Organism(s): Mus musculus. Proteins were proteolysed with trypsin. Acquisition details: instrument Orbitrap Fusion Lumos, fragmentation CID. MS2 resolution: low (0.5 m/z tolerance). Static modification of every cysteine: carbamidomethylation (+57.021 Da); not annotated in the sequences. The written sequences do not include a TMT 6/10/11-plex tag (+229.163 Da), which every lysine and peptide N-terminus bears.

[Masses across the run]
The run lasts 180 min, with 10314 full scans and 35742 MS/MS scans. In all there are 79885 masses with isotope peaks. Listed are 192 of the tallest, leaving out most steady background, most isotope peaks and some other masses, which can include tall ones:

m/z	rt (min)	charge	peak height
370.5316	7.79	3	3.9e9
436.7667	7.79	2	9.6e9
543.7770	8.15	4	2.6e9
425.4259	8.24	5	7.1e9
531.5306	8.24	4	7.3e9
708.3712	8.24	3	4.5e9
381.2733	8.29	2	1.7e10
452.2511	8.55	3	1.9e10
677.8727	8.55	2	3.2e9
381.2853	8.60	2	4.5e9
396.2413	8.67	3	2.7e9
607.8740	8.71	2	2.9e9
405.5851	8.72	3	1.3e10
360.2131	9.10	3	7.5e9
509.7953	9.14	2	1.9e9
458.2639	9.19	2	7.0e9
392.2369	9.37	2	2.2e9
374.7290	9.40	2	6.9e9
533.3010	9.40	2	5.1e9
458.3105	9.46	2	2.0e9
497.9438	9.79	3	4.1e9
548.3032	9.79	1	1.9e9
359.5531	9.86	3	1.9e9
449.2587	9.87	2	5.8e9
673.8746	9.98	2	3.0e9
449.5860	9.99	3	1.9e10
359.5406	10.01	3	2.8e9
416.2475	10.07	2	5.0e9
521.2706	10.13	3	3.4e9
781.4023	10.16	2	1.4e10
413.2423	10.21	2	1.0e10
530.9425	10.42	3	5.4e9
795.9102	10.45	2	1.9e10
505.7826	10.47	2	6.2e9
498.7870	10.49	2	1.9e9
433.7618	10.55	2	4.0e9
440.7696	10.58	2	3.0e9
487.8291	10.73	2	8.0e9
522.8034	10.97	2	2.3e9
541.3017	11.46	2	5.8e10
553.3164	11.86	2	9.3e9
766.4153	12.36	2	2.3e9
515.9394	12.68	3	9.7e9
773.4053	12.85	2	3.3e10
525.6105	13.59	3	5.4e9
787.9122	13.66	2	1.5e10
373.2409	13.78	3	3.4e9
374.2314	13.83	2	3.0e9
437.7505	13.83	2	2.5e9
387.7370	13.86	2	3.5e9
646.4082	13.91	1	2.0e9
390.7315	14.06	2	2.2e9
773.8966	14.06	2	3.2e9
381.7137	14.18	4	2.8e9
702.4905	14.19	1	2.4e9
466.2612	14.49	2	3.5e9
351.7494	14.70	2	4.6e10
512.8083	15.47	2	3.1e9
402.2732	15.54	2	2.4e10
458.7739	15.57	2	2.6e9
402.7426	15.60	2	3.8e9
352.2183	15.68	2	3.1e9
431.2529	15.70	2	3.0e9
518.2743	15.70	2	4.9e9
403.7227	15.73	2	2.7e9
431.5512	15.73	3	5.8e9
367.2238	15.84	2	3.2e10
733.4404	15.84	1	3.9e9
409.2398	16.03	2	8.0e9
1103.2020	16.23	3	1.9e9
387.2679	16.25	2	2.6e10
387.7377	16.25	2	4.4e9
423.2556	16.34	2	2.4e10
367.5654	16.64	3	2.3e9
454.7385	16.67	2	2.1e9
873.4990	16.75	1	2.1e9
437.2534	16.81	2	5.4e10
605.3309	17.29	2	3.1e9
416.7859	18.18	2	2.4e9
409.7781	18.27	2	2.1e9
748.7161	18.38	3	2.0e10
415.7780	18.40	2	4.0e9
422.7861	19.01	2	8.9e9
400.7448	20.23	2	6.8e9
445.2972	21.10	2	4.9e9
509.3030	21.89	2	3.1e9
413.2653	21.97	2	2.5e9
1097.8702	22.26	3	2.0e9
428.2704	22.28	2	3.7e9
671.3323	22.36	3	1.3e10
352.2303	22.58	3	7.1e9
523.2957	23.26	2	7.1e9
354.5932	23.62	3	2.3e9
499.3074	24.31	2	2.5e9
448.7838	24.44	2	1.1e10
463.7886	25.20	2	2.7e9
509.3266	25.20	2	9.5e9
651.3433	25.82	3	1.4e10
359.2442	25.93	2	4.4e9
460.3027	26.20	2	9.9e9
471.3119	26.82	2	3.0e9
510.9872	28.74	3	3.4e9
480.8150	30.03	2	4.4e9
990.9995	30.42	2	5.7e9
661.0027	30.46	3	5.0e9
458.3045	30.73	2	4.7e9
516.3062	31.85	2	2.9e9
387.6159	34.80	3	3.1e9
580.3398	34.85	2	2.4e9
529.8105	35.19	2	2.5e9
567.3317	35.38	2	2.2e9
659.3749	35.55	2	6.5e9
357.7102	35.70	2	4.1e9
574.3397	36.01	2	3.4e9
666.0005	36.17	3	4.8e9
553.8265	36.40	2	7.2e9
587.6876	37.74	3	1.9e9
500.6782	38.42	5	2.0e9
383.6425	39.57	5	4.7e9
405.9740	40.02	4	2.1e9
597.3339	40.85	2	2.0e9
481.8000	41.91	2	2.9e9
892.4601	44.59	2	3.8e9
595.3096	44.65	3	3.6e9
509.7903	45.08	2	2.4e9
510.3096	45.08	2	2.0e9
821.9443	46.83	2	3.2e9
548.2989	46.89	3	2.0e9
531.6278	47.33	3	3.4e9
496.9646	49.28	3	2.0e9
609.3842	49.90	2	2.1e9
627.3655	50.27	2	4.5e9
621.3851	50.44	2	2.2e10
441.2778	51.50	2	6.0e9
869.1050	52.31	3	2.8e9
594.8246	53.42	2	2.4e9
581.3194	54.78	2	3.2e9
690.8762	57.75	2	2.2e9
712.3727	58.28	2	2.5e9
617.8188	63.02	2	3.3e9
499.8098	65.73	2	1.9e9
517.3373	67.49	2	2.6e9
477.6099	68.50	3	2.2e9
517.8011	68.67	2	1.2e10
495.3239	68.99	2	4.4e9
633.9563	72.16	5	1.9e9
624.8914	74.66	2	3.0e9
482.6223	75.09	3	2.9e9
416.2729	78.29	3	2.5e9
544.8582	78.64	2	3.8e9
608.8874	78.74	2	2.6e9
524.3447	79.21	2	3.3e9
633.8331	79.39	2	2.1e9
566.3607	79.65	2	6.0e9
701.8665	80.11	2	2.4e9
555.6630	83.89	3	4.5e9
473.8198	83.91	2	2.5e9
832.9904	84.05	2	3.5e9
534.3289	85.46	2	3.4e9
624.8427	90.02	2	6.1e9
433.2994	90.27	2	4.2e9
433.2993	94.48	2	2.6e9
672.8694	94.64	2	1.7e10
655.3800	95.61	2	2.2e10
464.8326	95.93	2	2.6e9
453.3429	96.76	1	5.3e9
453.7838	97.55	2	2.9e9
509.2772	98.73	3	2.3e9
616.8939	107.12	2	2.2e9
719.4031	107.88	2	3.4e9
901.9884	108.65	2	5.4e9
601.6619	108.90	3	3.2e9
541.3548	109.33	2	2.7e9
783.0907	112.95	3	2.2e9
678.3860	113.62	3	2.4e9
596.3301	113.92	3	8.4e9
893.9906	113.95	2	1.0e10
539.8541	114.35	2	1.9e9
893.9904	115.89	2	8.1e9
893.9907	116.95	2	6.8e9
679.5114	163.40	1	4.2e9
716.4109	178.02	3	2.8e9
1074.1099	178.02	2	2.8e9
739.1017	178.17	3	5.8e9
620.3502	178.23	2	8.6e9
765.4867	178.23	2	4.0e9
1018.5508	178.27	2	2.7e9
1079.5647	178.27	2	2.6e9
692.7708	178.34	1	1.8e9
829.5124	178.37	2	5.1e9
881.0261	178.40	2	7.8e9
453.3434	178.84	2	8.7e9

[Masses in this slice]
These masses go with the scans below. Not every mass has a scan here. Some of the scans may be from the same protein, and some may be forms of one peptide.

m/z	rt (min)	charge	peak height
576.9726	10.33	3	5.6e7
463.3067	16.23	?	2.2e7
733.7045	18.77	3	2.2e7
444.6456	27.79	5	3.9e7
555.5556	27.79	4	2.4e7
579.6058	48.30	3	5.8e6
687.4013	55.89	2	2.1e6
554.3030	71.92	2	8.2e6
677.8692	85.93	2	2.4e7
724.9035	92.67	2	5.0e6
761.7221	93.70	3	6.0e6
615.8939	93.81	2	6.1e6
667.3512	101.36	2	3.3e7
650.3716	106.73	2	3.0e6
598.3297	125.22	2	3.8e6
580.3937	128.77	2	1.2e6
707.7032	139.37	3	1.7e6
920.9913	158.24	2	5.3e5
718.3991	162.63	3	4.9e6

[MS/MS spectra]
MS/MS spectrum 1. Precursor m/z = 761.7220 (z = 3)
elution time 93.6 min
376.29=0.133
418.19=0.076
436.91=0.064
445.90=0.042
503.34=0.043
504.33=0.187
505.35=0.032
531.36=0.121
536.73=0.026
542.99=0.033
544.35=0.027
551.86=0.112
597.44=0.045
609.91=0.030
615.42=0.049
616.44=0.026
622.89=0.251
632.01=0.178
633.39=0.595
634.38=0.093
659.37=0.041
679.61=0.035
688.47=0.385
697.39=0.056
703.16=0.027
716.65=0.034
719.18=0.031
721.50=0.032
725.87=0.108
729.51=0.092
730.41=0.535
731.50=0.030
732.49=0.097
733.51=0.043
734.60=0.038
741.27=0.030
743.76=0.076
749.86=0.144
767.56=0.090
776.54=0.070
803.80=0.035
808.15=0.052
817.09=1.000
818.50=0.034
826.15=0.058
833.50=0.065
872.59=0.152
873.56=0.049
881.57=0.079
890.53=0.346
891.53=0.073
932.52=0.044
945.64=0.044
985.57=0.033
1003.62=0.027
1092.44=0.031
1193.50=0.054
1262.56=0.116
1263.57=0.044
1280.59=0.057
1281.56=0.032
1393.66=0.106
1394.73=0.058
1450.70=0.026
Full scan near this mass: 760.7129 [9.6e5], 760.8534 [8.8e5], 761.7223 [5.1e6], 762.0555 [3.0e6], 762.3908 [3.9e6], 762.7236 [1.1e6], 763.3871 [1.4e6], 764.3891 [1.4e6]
Assignment: SVGADGTDCTSIGTVEQK (confidence 0.99)
Peaks accounted for:
* 376.29 = y1
* 445.90 = y6++
* 504.33 = y2
* 505.35 = y2 M+1
* 544.35 = b4
* 597.44 = b10++
* 615.42 = y3-H2O
* 632.01 = b11-H2O++
* 633.39 = y3
* 634.38 = y3 M+1
* 659.37 = b5
* 688.47 = b12-H2O++
* 697.39 = b12++
* 725.87 = b13++
* 732.49 = y4
* 733.51 = y4 M+1
* 767.56 = b14-H2O++
* 817.09 = b15-H2O++
* 833.50 = y5
* 872.59 = y6-H2O
* 890.53 = y6
* 891.53 = y6 M+1
* 932.52 = b8
* 985.57 = y7-H2O
* 1003.62 = y7
* 1092.44 = b9
* 1193.50 = b10
* 1262.56 = b11-H2O
* 1263.57 = b11-H2O M+1
* 1280.59 = b11
* 1281.56 = b11 M+1
* 1393.66 = b12
* 1394.73 = b12 M+1
* 1450.70 = b13

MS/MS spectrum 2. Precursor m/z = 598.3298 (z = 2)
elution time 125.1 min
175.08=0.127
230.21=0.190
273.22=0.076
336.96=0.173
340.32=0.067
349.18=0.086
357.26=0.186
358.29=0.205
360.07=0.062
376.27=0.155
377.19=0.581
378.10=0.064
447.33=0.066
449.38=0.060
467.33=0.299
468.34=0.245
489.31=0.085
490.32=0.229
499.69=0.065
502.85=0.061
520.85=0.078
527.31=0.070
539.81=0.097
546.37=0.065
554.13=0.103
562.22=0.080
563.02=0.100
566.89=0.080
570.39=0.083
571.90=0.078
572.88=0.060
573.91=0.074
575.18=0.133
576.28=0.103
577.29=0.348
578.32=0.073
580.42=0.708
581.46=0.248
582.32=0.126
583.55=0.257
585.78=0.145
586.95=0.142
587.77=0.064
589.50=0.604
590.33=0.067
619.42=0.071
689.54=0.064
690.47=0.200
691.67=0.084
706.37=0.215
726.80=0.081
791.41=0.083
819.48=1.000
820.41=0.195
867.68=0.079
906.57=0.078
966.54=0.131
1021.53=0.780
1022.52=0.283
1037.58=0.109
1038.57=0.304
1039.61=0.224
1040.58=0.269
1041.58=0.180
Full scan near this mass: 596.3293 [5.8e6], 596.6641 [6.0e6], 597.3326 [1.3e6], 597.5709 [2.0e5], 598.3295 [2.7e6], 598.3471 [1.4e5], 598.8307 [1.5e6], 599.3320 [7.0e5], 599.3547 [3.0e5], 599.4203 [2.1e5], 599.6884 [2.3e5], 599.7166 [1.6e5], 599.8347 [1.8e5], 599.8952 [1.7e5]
Assignment: FLSLESDR (confidence 0.99)
Peaks accounted for:
* 175.08 = y1
* 273.22 = y2-NH3
* 349.18 = a1
* 360.07 = y3-NH3
* 377.19 = y3 or b1
* 490.32 = b2
* 577.29 = b3
* 578.32 = b3 M+1
* 589.50 = parent-H2O++
* 619.42 = y5
* 690.47 = b4
* 691.67 = b4 M+1
* 706.37 = y6
* 819.48 = y7 or b5
* 906.57 = b6
* 1021.53 = b7
* 1022.52 = b7 M+1

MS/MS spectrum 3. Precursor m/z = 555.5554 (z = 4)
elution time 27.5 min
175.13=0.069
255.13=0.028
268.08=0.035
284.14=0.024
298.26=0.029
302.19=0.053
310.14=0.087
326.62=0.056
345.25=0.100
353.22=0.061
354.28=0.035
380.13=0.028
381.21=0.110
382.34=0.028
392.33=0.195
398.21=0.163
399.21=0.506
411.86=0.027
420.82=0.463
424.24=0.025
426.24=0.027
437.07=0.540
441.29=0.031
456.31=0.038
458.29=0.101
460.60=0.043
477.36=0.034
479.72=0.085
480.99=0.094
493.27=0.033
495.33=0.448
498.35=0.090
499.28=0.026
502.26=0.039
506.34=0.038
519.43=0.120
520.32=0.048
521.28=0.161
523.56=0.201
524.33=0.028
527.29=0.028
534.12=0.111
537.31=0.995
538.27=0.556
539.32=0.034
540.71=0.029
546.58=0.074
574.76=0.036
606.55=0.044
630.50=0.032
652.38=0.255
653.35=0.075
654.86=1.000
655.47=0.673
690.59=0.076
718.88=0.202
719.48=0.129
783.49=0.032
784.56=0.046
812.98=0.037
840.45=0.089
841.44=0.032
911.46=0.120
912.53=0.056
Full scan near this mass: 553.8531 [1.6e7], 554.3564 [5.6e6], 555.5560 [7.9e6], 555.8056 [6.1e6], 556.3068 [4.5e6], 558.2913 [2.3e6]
Assignment: PGGGPGMGAPGGHPKPPHR (confidence 0.99)
Peaks accounted for:
* 175.13 = y1
* 392.33 = b7++ or y3-NH3
* 437.07 = y10+++
* 441.29 = b3
* 456.31 = b9++
* 479.72 = y12+++
* 480.99 = y6++
* 498.35 = b4
* 499.28 = b4 M+1
* 506.34 = y4
* 523.56 = y13+++
* 606.55 = y9++
* 630.50 = b13++
* 652.38 = b6
* 653.35 = b6 M+1
* 654.86 = y10++
* 690.59 = y11++
* 718.88 = y12++
* 783.49 = b7
* 784.56 = y13++
* 812.98 = y14++
* 840.45 = b8
* 841.44 = b8 M+1
* 911.46 = b9
* 912.53 = b9 M+1

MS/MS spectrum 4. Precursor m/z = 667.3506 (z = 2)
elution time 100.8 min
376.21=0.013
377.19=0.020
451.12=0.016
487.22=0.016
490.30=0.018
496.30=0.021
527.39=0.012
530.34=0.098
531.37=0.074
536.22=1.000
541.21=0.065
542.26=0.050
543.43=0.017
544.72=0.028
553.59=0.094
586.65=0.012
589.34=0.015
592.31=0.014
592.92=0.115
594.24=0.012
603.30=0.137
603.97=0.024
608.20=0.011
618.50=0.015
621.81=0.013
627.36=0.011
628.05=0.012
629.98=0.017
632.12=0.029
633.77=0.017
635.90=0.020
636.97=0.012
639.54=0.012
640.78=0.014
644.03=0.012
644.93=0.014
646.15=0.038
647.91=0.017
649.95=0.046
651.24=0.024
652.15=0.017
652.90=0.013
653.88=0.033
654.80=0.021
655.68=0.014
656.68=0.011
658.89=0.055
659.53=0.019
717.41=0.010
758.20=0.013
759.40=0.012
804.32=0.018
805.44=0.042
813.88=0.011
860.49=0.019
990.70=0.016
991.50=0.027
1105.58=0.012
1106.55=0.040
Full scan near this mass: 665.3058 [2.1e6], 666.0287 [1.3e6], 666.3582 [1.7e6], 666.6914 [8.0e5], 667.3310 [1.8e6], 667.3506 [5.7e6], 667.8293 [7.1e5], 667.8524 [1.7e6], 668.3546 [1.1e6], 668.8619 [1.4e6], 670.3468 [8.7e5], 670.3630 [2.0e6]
Assignment: no confident match

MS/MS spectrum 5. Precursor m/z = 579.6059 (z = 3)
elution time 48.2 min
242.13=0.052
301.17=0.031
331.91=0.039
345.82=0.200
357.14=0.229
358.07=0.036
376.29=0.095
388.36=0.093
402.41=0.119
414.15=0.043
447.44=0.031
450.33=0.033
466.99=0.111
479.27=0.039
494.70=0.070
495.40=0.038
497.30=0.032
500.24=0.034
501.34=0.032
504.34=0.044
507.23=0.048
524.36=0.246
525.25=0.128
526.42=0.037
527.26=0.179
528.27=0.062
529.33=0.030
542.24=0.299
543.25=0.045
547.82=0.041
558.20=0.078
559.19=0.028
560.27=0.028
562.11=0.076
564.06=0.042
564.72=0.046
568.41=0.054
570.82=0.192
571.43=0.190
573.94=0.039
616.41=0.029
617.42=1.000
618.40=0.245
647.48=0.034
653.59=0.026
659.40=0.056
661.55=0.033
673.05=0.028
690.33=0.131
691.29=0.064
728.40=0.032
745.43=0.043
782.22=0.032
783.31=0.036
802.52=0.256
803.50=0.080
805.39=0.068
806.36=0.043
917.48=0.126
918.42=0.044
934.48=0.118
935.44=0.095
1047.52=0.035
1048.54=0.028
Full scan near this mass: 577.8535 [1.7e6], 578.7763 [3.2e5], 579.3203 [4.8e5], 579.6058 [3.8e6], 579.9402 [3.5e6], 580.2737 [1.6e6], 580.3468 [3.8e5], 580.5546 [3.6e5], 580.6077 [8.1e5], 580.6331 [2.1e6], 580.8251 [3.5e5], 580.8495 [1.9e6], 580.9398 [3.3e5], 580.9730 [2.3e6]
Assignment: CHYIEDNCLQR (confidence 0.99)
Peaks accounted for:
* 345.82 = y5++ or b3++
* 402.41 = b4++
* 466.99 = b5++
* 524.36 = b6++ or y8++
* 527.26 = b2
* 528.27 = b2 M+1
* 690.33 = y5 or b3
* 805.39 = y6
* 806.36 = y6 M+1
* 934.48 = y7

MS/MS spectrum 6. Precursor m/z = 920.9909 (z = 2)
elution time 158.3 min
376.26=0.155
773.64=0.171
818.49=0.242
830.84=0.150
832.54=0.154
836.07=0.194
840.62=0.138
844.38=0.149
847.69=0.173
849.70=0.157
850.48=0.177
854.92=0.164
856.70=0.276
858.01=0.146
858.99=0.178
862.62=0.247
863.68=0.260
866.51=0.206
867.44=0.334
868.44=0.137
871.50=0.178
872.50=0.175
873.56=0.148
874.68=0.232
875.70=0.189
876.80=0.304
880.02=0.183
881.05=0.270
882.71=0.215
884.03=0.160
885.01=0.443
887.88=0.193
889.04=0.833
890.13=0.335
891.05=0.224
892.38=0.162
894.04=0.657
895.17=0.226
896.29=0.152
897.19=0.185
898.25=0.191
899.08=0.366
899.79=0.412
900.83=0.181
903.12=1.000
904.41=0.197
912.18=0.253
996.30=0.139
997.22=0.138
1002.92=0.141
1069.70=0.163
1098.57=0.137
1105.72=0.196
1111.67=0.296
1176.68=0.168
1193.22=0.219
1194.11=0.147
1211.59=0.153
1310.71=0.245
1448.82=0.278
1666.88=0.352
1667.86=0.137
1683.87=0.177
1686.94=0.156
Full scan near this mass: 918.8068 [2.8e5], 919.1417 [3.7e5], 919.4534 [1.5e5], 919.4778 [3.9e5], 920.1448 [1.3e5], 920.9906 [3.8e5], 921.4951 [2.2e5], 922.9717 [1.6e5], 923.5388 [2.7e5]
Assignment: YGTNANFTLVQLDR (confidence 0.90)
Peaks accounted for:
* 832.54 = b6-H2O
* 844.38 = y7
* 850.48 = b6
* 912.18 = parent-H2O++
* 1098.57 = b8
* 1105.72 = y9
* 1176.68 = y10
* 1211.59 = b9
* 1310.71 = b10
* 1448.82 = y13
* 1666.88 = b13
* 1667.86 = b13 M+1

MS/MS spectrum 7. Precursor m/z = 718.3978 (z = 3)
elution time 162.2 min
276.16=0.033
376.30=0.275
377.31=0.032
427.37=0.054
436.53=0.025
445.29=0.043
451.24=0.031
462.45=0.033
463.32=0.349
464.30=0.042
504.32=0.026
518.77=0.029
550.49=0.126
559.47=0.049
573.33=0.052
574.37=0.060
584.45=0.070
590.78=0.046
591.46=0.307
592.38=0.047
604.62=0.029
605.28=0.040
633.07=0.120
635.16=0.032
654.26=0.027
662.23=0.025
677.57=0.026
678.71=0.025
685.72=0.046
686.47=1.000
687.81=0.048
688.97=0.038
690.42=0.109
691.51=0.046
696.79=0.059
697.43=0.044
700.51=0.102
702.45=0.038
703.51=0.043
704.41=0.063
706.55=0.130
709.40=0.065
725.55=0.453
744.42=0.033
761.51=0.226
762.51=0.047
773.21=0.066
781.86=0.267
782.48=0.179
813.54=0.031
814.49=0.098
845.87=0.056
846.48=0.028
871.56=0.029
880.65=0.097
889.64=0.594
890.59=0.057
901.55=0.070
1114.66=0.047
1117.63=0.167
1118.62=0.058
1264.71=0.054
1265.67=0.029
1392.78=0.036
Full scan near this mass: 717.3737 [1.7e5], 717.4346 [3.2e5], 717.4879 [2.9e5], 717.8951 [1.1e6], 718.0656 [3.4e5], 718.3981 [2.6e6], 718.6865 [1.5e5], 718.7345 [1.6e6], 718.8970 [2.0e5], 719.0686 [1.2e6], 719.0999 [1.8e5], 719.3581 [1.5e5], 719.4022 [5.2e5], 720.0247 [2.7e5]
Assignment: LLQTESSEFQGLQSK (confidence 0.99)
Peaks accounted for:
* 376.30 = y1
* 377.31 = y1 M+1
* 463.32 = y2
* 464.30 = y2 M+1
* 518.77 = y7++
* 550.49 = b8-H2O++
* 559.47 = b8++
* 573.33 = y3-H2O
* 584.45 = b3
* 591.46 = y3
* 592.38 = y3 M+1
* 633.07 = b9++
* 686.47 = y4-H2O
* 704.41 = y4
* 725.55 = b11++
* 761.51 = y5
* 762.51 = y5 M+1
* 781.86 = b12++
* 814.49 = b5
* 871.56 = y6-H2O
* 880.65 = b14-H2O++
* 889.64 = y6 or b14++
* 901.55 = b6
* 1117.63 = b8
* 1118.62 = b8 M+1
* 1264.71 = b9
* 1265.67 = b9 M+1
* 1392.78 = b10

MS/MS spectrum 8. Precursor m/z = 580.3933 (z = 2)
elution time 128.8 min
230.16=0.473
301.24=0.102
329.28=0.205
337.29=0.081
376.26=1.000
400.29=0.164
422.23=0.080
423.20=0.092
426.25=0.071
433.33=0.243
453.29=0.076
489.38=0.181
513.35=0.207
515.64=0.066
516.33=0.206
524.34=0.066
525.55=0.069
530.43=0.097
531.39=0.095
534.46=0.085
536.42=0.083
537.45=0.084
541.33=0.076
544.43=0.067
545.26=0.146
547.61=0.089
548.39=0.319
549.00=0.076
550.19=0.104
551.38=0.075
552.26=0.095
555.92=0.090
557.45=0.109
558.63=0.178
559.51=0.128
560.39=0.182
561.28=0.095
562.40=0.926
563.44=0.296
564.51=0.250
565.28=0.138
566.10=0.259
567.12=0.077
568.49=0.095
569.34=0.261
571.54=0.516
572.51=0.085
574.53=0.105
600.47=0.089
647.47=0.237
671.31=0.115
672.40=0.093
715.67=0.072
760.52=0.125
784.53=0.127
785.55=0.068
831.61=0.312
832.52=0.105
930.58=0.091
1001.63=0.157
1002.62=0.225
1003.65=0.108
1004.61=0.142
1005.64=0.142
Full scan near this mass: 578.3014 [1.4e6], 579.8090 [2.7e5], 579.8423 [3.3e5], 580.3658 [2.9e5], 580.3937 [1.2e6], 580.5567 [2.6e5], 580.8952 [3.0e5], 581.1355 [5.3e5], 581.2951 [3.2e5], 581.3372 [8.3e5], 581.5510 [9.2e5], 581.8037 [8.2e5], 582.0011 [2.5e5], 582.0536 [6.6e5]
Assignment: VALSALK (confidence 0.99)
Peaks accounted for:
* 301.24 = a1
* 329.28 = b1
* 376.26 = y1
* 400.29 = b2
* 489.38 = y2
* 513.35 = b3
* 560.39 = y3
* 571.54 = parent-H2O++
* 600.47 = b4
* 647.47 = y4
* 760.52 = y5
* 784.53 = b6
* 785.55 = b6 M+1
* 831.61 = y6
* 832.52 = y6 M+1

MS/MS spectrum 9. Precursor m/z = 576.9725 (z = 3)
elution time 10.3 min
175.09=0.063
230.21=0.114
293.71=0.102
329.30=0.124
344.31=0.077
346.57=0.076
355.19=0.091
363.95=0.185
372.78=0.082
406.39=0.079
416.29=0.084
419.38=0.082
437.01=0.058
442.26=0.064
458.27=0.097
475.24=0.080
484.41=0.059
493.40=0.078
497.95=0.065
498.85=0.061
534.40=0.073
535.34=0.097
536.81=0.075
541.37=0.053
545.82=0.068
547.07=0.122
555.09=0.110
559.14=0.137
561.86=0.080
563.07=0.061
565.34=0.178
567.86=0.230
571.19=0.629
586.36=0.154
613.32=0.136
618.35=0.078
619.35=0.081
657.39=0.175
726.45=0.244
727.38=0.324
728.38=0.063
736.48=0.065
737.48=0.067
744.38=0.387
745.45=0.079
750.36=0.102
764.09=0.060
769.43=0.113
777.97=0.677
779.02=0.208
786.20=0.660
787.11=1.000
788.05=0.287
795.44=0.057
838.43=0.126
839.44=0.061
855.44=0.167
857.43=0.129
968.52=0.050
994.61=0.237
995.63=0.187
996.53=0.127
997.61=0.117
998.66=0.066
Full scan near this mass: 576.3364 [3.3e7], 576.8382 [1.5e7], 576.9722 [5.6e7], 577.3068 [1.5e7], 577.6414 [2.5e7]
Assignment: GGNQASLQNGNAGRR (confidence 0.99)
Peaks accounted for:
* 175.09 = y1
* 329.30 = y9+++ or b5++
* 344.31 = b2
* 372.78 = y7++
* 437.01 = y8++
* 442.26 = y4-NH3
* 458.27 = b3
* 536.81 = y10++
* 541.37 = b9-H2O++
* 571.19 = parent-H2O+++
* 586.36 = b4
* 613.32 = y6-NH3
* 657.39 = b5
* 726.45 = b6-H2O
* 727.38 = b6-NH3 or y7-NH3
* 744.38 = y7 or b6
* 777.97 = b14++
* 855.44 = y8-NH3
* 857.43 = b7

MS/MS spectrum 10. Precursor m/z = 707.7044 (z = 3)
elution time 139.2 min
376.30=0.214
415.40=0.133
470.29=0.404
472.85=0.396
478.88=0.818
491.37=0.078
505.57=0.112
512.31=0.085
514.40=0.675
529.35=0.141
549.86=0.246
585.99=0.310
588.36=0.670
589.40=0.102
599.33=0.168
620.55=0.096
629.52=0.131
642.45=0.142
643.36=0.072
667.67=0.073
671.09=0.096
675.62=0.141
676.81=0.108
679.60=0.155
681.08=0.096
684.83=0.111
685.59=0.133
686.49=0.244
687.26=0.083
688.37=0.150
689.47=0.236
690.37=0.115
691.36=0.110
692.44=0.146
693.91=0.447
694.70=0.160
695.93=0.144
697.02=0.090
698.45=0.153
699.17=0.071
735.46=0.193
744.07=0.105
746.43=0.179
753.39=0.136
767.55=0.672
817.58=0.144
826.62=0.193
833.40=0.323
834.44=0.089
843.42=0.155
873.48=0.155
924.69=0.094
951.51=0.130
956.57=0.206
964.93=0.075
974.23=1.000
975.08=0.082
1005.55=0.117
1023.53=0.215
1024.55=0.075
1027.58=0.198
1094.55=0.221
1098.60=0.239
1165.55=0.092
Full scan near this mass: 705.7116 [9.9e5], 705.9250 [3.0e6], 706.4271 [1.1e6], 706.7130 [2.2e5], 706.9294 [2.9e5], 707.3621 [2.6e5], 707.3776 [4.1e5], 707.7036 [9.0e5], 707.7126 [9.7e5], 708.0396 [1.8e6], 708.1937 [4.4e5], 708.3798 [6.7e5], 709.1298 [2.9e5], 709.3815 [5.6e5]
Assignment: GVQGASNLAAW[Trp->Kynurenin]SM[Oxidation]EPVVR (confidence 0.90)
Peaks accounted for:
* 470.29 = y4
* 478.88 = b8++
* 512.31 = y8++
* 514.40 = b9++ or b3
* 549.86 = b10++
* 599.33 = y5
* 642.45 = b5
* 643.36 = b5 M+1
* 746.43 = y6
* 817.58 = b14-H2O++
* 826.62 = b14++
* 833.40 = y7
* 834.44 = y7 M+1
* 843.42 = b7
* 924.69 = b16++
* 956.57 = b8
* 964.93 = b17-H2O++
* 974.23 = b17++
* 1023.53 = y8
* 1024.55 = y8 M+1
* 1027.58 = b9
* 1094.55 = y9
* 1098.60 = b10
* 1165.55 = y10

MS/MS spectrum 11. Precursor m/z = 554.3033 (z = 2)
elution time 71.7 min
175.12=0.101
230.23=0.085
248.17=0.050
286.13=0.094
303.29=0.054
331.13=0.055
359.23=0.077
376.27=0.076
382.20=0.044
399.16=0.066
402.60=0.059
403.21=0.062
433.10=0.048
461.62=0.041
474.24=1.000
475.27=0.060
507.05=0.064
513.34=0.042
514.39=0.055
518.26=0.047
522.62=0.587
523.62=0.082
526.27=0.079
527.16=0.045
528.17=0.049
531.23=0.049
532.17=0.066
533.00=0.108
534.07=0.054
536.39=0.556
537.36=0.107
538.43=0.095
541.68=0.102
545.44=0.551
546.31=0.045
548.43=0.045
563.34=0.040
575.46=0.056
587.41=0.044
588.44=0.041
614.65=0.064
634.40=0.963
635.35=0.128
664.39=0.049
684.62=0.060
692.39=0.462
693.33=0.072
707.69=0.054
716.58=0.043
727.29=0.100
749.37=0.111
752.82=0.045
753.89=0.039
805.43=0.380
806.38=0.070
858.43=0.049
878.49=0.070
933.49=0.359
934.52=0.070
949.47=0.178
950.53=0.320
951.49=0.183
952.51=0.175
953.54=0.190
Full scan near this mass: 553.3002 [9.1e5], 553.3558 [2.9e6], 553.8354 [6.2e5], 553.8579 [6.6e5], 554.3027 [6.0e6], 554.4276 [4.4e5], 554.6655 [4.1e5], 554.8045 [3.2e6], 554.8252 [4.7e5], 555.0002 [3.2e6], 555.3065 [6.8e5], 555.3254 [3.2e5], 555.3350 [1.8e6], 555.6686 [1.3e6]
Assignment: EDAFLQR (confidence 0.98)
Peaks accounted for:
* 175.12 = y1
* 286.13 = y2-NH3
* 303.29 = y2
* 331.13 = a1
* 359.23 = b1
* 399.16 = y3-NH3
* 474.24 = b2
* 475.27 = b2 M+1
* 545.44 = parent-H2O++
* 563.34 = y4
* 634.40 = y5
* 635.35 = y5 M+1
* 664.39 = a4
* 692.39 = b4
* 693.33 = b4 M+1
* 749.37 = y6
* 805.43 = b5
* 806.38 = b5 M+1
* 933.49 = b6
* 934.52 = b6 M+1

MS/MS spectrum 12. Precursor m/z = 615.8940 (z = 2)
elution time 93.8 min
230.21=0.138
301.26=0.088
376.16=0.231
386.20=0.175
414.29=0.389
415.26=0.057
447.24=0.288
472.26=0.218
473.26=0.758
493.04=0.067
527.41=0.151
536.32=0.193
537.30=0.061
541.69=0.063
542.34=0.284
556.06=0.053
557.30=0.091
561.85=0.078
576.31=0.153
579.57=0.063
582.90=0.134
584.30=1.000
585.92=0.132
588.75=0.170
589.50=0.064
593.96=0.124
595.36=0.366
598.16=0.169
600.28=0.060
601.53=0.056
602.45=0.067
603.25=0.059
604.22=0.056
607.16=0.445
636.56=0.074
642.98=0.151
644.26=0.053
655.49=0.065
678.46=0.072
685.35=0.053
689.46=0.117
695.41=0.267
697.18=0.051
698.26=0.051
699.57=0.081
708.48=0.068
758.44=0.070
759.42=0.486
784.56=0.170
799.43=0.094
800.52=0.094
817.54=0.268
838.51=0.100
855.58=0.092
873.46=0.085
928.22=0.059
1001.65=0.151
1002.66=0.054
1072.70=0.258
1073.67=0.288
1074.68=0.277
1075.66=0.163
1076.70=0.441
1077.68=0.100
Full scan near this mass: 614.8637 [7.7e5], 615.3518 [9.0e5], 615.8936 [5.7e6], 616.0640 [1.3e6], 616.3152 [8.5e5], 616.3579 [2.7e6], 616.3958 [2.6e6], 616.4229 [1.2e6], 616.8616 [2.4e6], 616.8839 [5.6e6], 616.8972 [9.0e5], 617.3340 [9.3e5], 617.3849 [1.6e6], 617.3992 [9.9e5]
Assignment: AIQLEAK (confidence 0.99)
Peaks accounted for:
* 301.26 = b1
* 376.16 = y1
* 386.20 = a2
* 414.29 = b2
* 415.26 = b2 M+1
* 447.24 = y2
* 542.34 = b3
* 576.31 = y3
* 607.16 = parent-H2O++
* 655.49 = b4
* 689.46 = y4
* 784.56 = b5
* 799.43 = y5-H2O
* 800.52 = y5-NH3
* 817.54 = y5
* 838.51 = b6-NH3
* 855.58 = b6

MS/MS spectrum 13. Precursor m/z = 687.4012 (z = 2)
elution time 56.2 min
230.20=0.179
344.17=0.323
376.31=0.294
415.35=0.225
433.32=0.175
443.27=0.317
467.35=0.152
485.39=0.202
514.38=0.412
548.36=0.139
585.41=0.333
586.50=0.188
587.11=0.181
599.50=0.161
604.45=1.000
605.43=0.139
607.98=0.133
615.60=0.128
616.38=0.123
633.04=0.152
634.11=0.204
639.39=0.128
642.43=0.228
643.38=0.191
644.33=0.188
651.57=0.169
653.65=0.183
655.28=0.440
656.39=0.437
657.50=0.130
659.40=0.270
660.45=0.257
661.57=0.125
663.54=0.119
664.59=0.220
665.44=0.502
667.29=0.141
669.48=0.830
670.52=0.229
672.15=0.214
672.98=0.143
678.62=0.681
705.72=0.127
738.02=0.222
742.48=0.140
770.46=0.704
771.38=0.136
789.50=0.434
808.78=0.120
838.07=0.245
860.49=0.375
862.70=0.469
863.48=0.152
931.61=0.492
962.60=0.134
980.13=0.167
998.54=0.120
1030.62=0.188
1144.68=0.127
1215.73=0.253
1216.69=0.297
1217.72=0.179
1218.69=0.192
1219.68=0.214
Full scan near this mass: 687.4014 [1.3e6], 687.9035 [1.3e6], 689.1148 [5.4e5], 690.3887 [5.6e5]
Assignment: NVAAGQPMK (confidence 0.99)
Peaks accounted for:
* 344.17 = b1
* 376.31 = y1
* 415.35 = a2
* 443.27 = b2
* 514.38 = b3
* 585.41 = b4
* 604.45 = y3
* 605.43 = y3 M+1
* 642.43 = b5
* 678.62 = parent-H2O++
* 742.48 = a6
* 770.46 = b6
* 771.38 = b6 M+1
* 789.50 = y5
* 860.49 = y6
* 931.61 = y7
* 998.54 = b8
* 1030.62 = y8

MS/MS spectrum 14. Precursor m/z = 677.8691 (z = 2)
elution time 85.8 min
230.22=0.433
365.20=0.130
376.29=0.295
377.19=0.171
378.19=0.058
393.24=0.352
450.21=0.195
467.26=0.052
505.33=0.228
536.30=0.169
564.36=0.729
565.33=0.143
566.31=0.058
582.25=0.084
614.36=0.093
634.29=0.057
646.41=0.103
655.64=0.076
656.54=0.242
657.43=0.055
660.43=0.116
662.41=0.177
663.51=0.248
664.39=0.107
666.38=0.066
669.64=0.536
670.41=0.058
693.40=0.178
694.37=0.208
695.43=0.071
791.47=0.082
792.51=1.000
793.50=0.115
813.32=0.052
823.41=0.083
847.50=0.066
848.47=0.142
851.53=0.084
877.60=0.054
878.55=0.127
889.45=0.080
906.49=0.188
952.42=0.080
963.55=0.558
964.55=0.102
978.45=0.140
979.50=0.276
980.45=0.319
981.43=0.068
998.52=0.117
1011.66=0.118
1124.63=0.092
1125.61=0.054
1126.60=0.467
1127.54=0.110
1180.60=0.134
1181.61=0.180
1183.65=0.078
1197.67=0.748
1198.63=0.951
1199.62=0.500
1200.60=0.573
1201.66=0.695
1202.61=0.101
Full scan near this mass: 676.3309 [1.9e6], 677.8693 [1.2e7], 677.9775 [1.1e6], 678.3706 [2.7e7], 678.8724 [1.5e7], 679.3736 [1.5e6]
Assignment: FTSQPGYIGR (confidence 0.90)
Peaks accounted for:
* 450.21 = a2
* 565.33 = b3 or y5
* 662.41 = y6
* 693.40 = b4
* 847.50 = b6
* 877.60 = y8
* 978.45 = y9
* 1180.60 = b9

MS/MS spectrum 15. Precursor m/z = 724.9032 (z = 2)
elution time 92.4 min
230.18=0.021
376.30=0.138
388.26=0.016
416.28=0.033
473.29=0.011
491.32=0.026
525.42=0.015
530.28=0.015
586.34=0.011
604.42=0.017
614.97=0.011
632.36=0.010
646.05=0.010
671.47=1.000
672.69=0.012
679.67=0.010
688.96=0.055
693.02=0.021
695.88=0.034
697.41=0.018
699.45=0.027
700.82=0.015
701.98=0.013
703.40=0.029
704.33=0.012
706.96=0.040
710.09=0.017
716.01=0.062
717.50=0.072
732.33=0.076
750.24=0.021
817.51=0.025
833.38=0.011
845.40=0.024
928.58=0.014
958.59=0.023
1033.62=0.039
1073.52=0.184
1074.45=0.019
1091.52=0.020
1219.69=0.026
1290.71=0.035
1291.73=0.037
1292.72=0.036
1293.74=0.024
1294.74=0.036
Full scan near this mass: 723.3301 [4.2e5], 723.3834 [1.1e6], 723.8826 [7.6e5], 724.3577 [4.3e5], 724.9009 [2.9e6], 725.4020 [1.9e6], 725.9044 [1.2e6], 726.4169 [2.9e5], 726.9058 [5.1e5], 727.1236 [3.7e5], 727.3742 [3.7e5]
Assignment: GEGGSDLLDK (confidence 0.99)
Peaks accounted for:
* 376.30 = y1
* 388.26 = a2
* 416.28 = b2
* 491.32 = y2
* 530.28 = b4
* 604.42 = y3
* 699.45 = y4-H2O
* 716.01 = parent-H2O++
* 717.50 = y4
* 732.33 = b6
* 817.51 = a7
* 845.40 = b7
* 1033.62 = y8
* 1073.52 = b9
* 1074.45 = b9 M+1

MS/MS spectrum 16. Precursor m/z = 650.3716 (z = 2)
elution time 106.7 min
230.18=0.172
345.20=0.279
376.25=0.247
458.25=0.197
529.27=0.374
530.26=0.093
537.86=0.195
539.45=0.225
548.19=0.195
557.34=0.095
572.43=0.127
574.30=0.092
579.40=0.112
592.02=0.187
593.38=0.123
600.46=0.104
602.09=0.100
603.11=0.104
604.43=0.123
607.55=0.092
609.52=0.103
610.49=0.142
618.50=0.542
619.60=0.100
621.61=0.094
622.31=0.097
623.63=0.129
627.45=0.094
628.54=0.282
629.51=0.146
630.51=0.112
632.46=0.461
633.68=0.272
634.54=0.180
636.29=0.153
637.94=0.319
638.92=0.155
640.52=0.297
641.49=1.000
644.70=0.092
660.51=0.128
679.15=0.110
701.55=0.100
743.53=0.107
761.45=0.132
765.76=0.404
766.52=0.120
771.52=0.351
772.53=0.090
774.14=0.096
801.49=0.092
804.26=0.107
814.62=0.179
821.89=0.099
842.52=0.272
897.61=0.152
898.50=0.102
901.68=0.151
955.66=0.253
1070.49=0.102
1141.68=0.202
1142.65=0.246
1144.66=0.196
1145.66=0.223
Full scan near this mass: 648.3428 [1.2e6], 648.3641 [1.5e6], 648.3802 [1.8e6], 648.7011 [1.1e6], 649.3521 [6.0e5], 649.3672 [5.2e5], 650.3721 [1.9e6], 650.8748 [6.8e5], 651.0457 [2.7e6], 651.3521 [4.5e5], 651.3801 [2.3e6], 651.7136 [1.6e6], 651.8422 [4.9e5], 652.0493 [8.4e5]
Assignment: DLAMTYK (confidence 0.99)
Peaks accounted for:
* 345.20 = b1
* 376.25 = y1
* 458.25 = b2
* 529.27 = b3
* 530.26 = b3 M+1
* 539.45 = y2
* 640.52 = y3
* 641.49 = parent-H2O++
* 660.51 = b4
* 743.53 = b5-H2O
* 761.45 = b5
* 771.52 = y4
* 772.53 = y4 M+1
* 842.52 = y5
* 955.66 = y6

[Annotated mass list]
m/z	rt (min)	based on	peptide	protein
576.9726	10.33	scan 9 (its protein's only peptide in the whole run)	GGNQASLQNGNAGRR	Sod3 (rests on one peptide)
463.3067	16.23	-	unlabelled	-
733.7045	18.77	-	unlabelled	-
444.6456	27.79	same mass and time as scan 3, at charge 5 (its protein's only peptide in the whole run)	PGGGPGMGAPGGHPKPPHR	Sfpq (rests on one peptide)
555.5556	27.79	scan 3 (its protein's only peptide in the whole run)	PGGGPGMGAPGGHPKPPHR	Sfpq (rests on one peptide)
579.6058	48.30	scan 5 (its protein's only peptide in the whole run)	CHYIEDNCLQR	Dmac2l (rests on one peptide)
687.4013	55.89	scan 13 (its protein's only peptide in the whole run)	NVAAGQPMK	Nemf (rests on one peptide)
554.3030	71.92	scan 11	EDAFLQR	Egfr
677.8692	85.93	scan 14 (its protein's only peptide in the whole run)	FTSQPGYIGR	Mamdc2 (rests on one peptide)
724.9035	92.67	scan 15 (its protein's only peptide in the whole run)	GEGGSDLLDK	Pcp2 (rests on one peptide)
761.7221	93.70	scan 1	SVGADGTDCTSIGTVEQK	Dido1
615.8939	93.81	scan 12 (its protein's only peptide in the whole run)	AIQLEAK	Clhc1 (rests on one peptide)
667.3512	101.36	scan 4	unlabelled	-
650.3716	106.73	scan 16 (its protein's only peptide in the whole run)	DLAMTYK	Nde1 (rests on one peptide)
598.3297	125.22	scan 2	FLSLESDR	Ikbip
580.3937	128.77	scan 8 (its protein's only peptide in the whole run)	VALSALK	Rhof (rests on one peptide)
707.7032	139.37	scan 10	GVQGASNLAAW[Trp->Kynurenin]SM[Oxidation]EPVVR	Plin1
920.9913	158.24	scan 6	YGTNANFTLVQLDR	Iap
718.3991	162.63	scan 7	LLQTESSEFQGLQSK	Ikbip (or a close relative)

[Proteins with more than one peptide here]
- Scans 2 and 7: 2 peptides of Isoform 2 of Inhibitor of nuclear factor kappa-B kinase-interacting protein (Ikbip, Q9DBZ1-2). These scans cover residues 75-89 and 257-264 of its 345 residues. 1 of the peptides could also come from a close relative.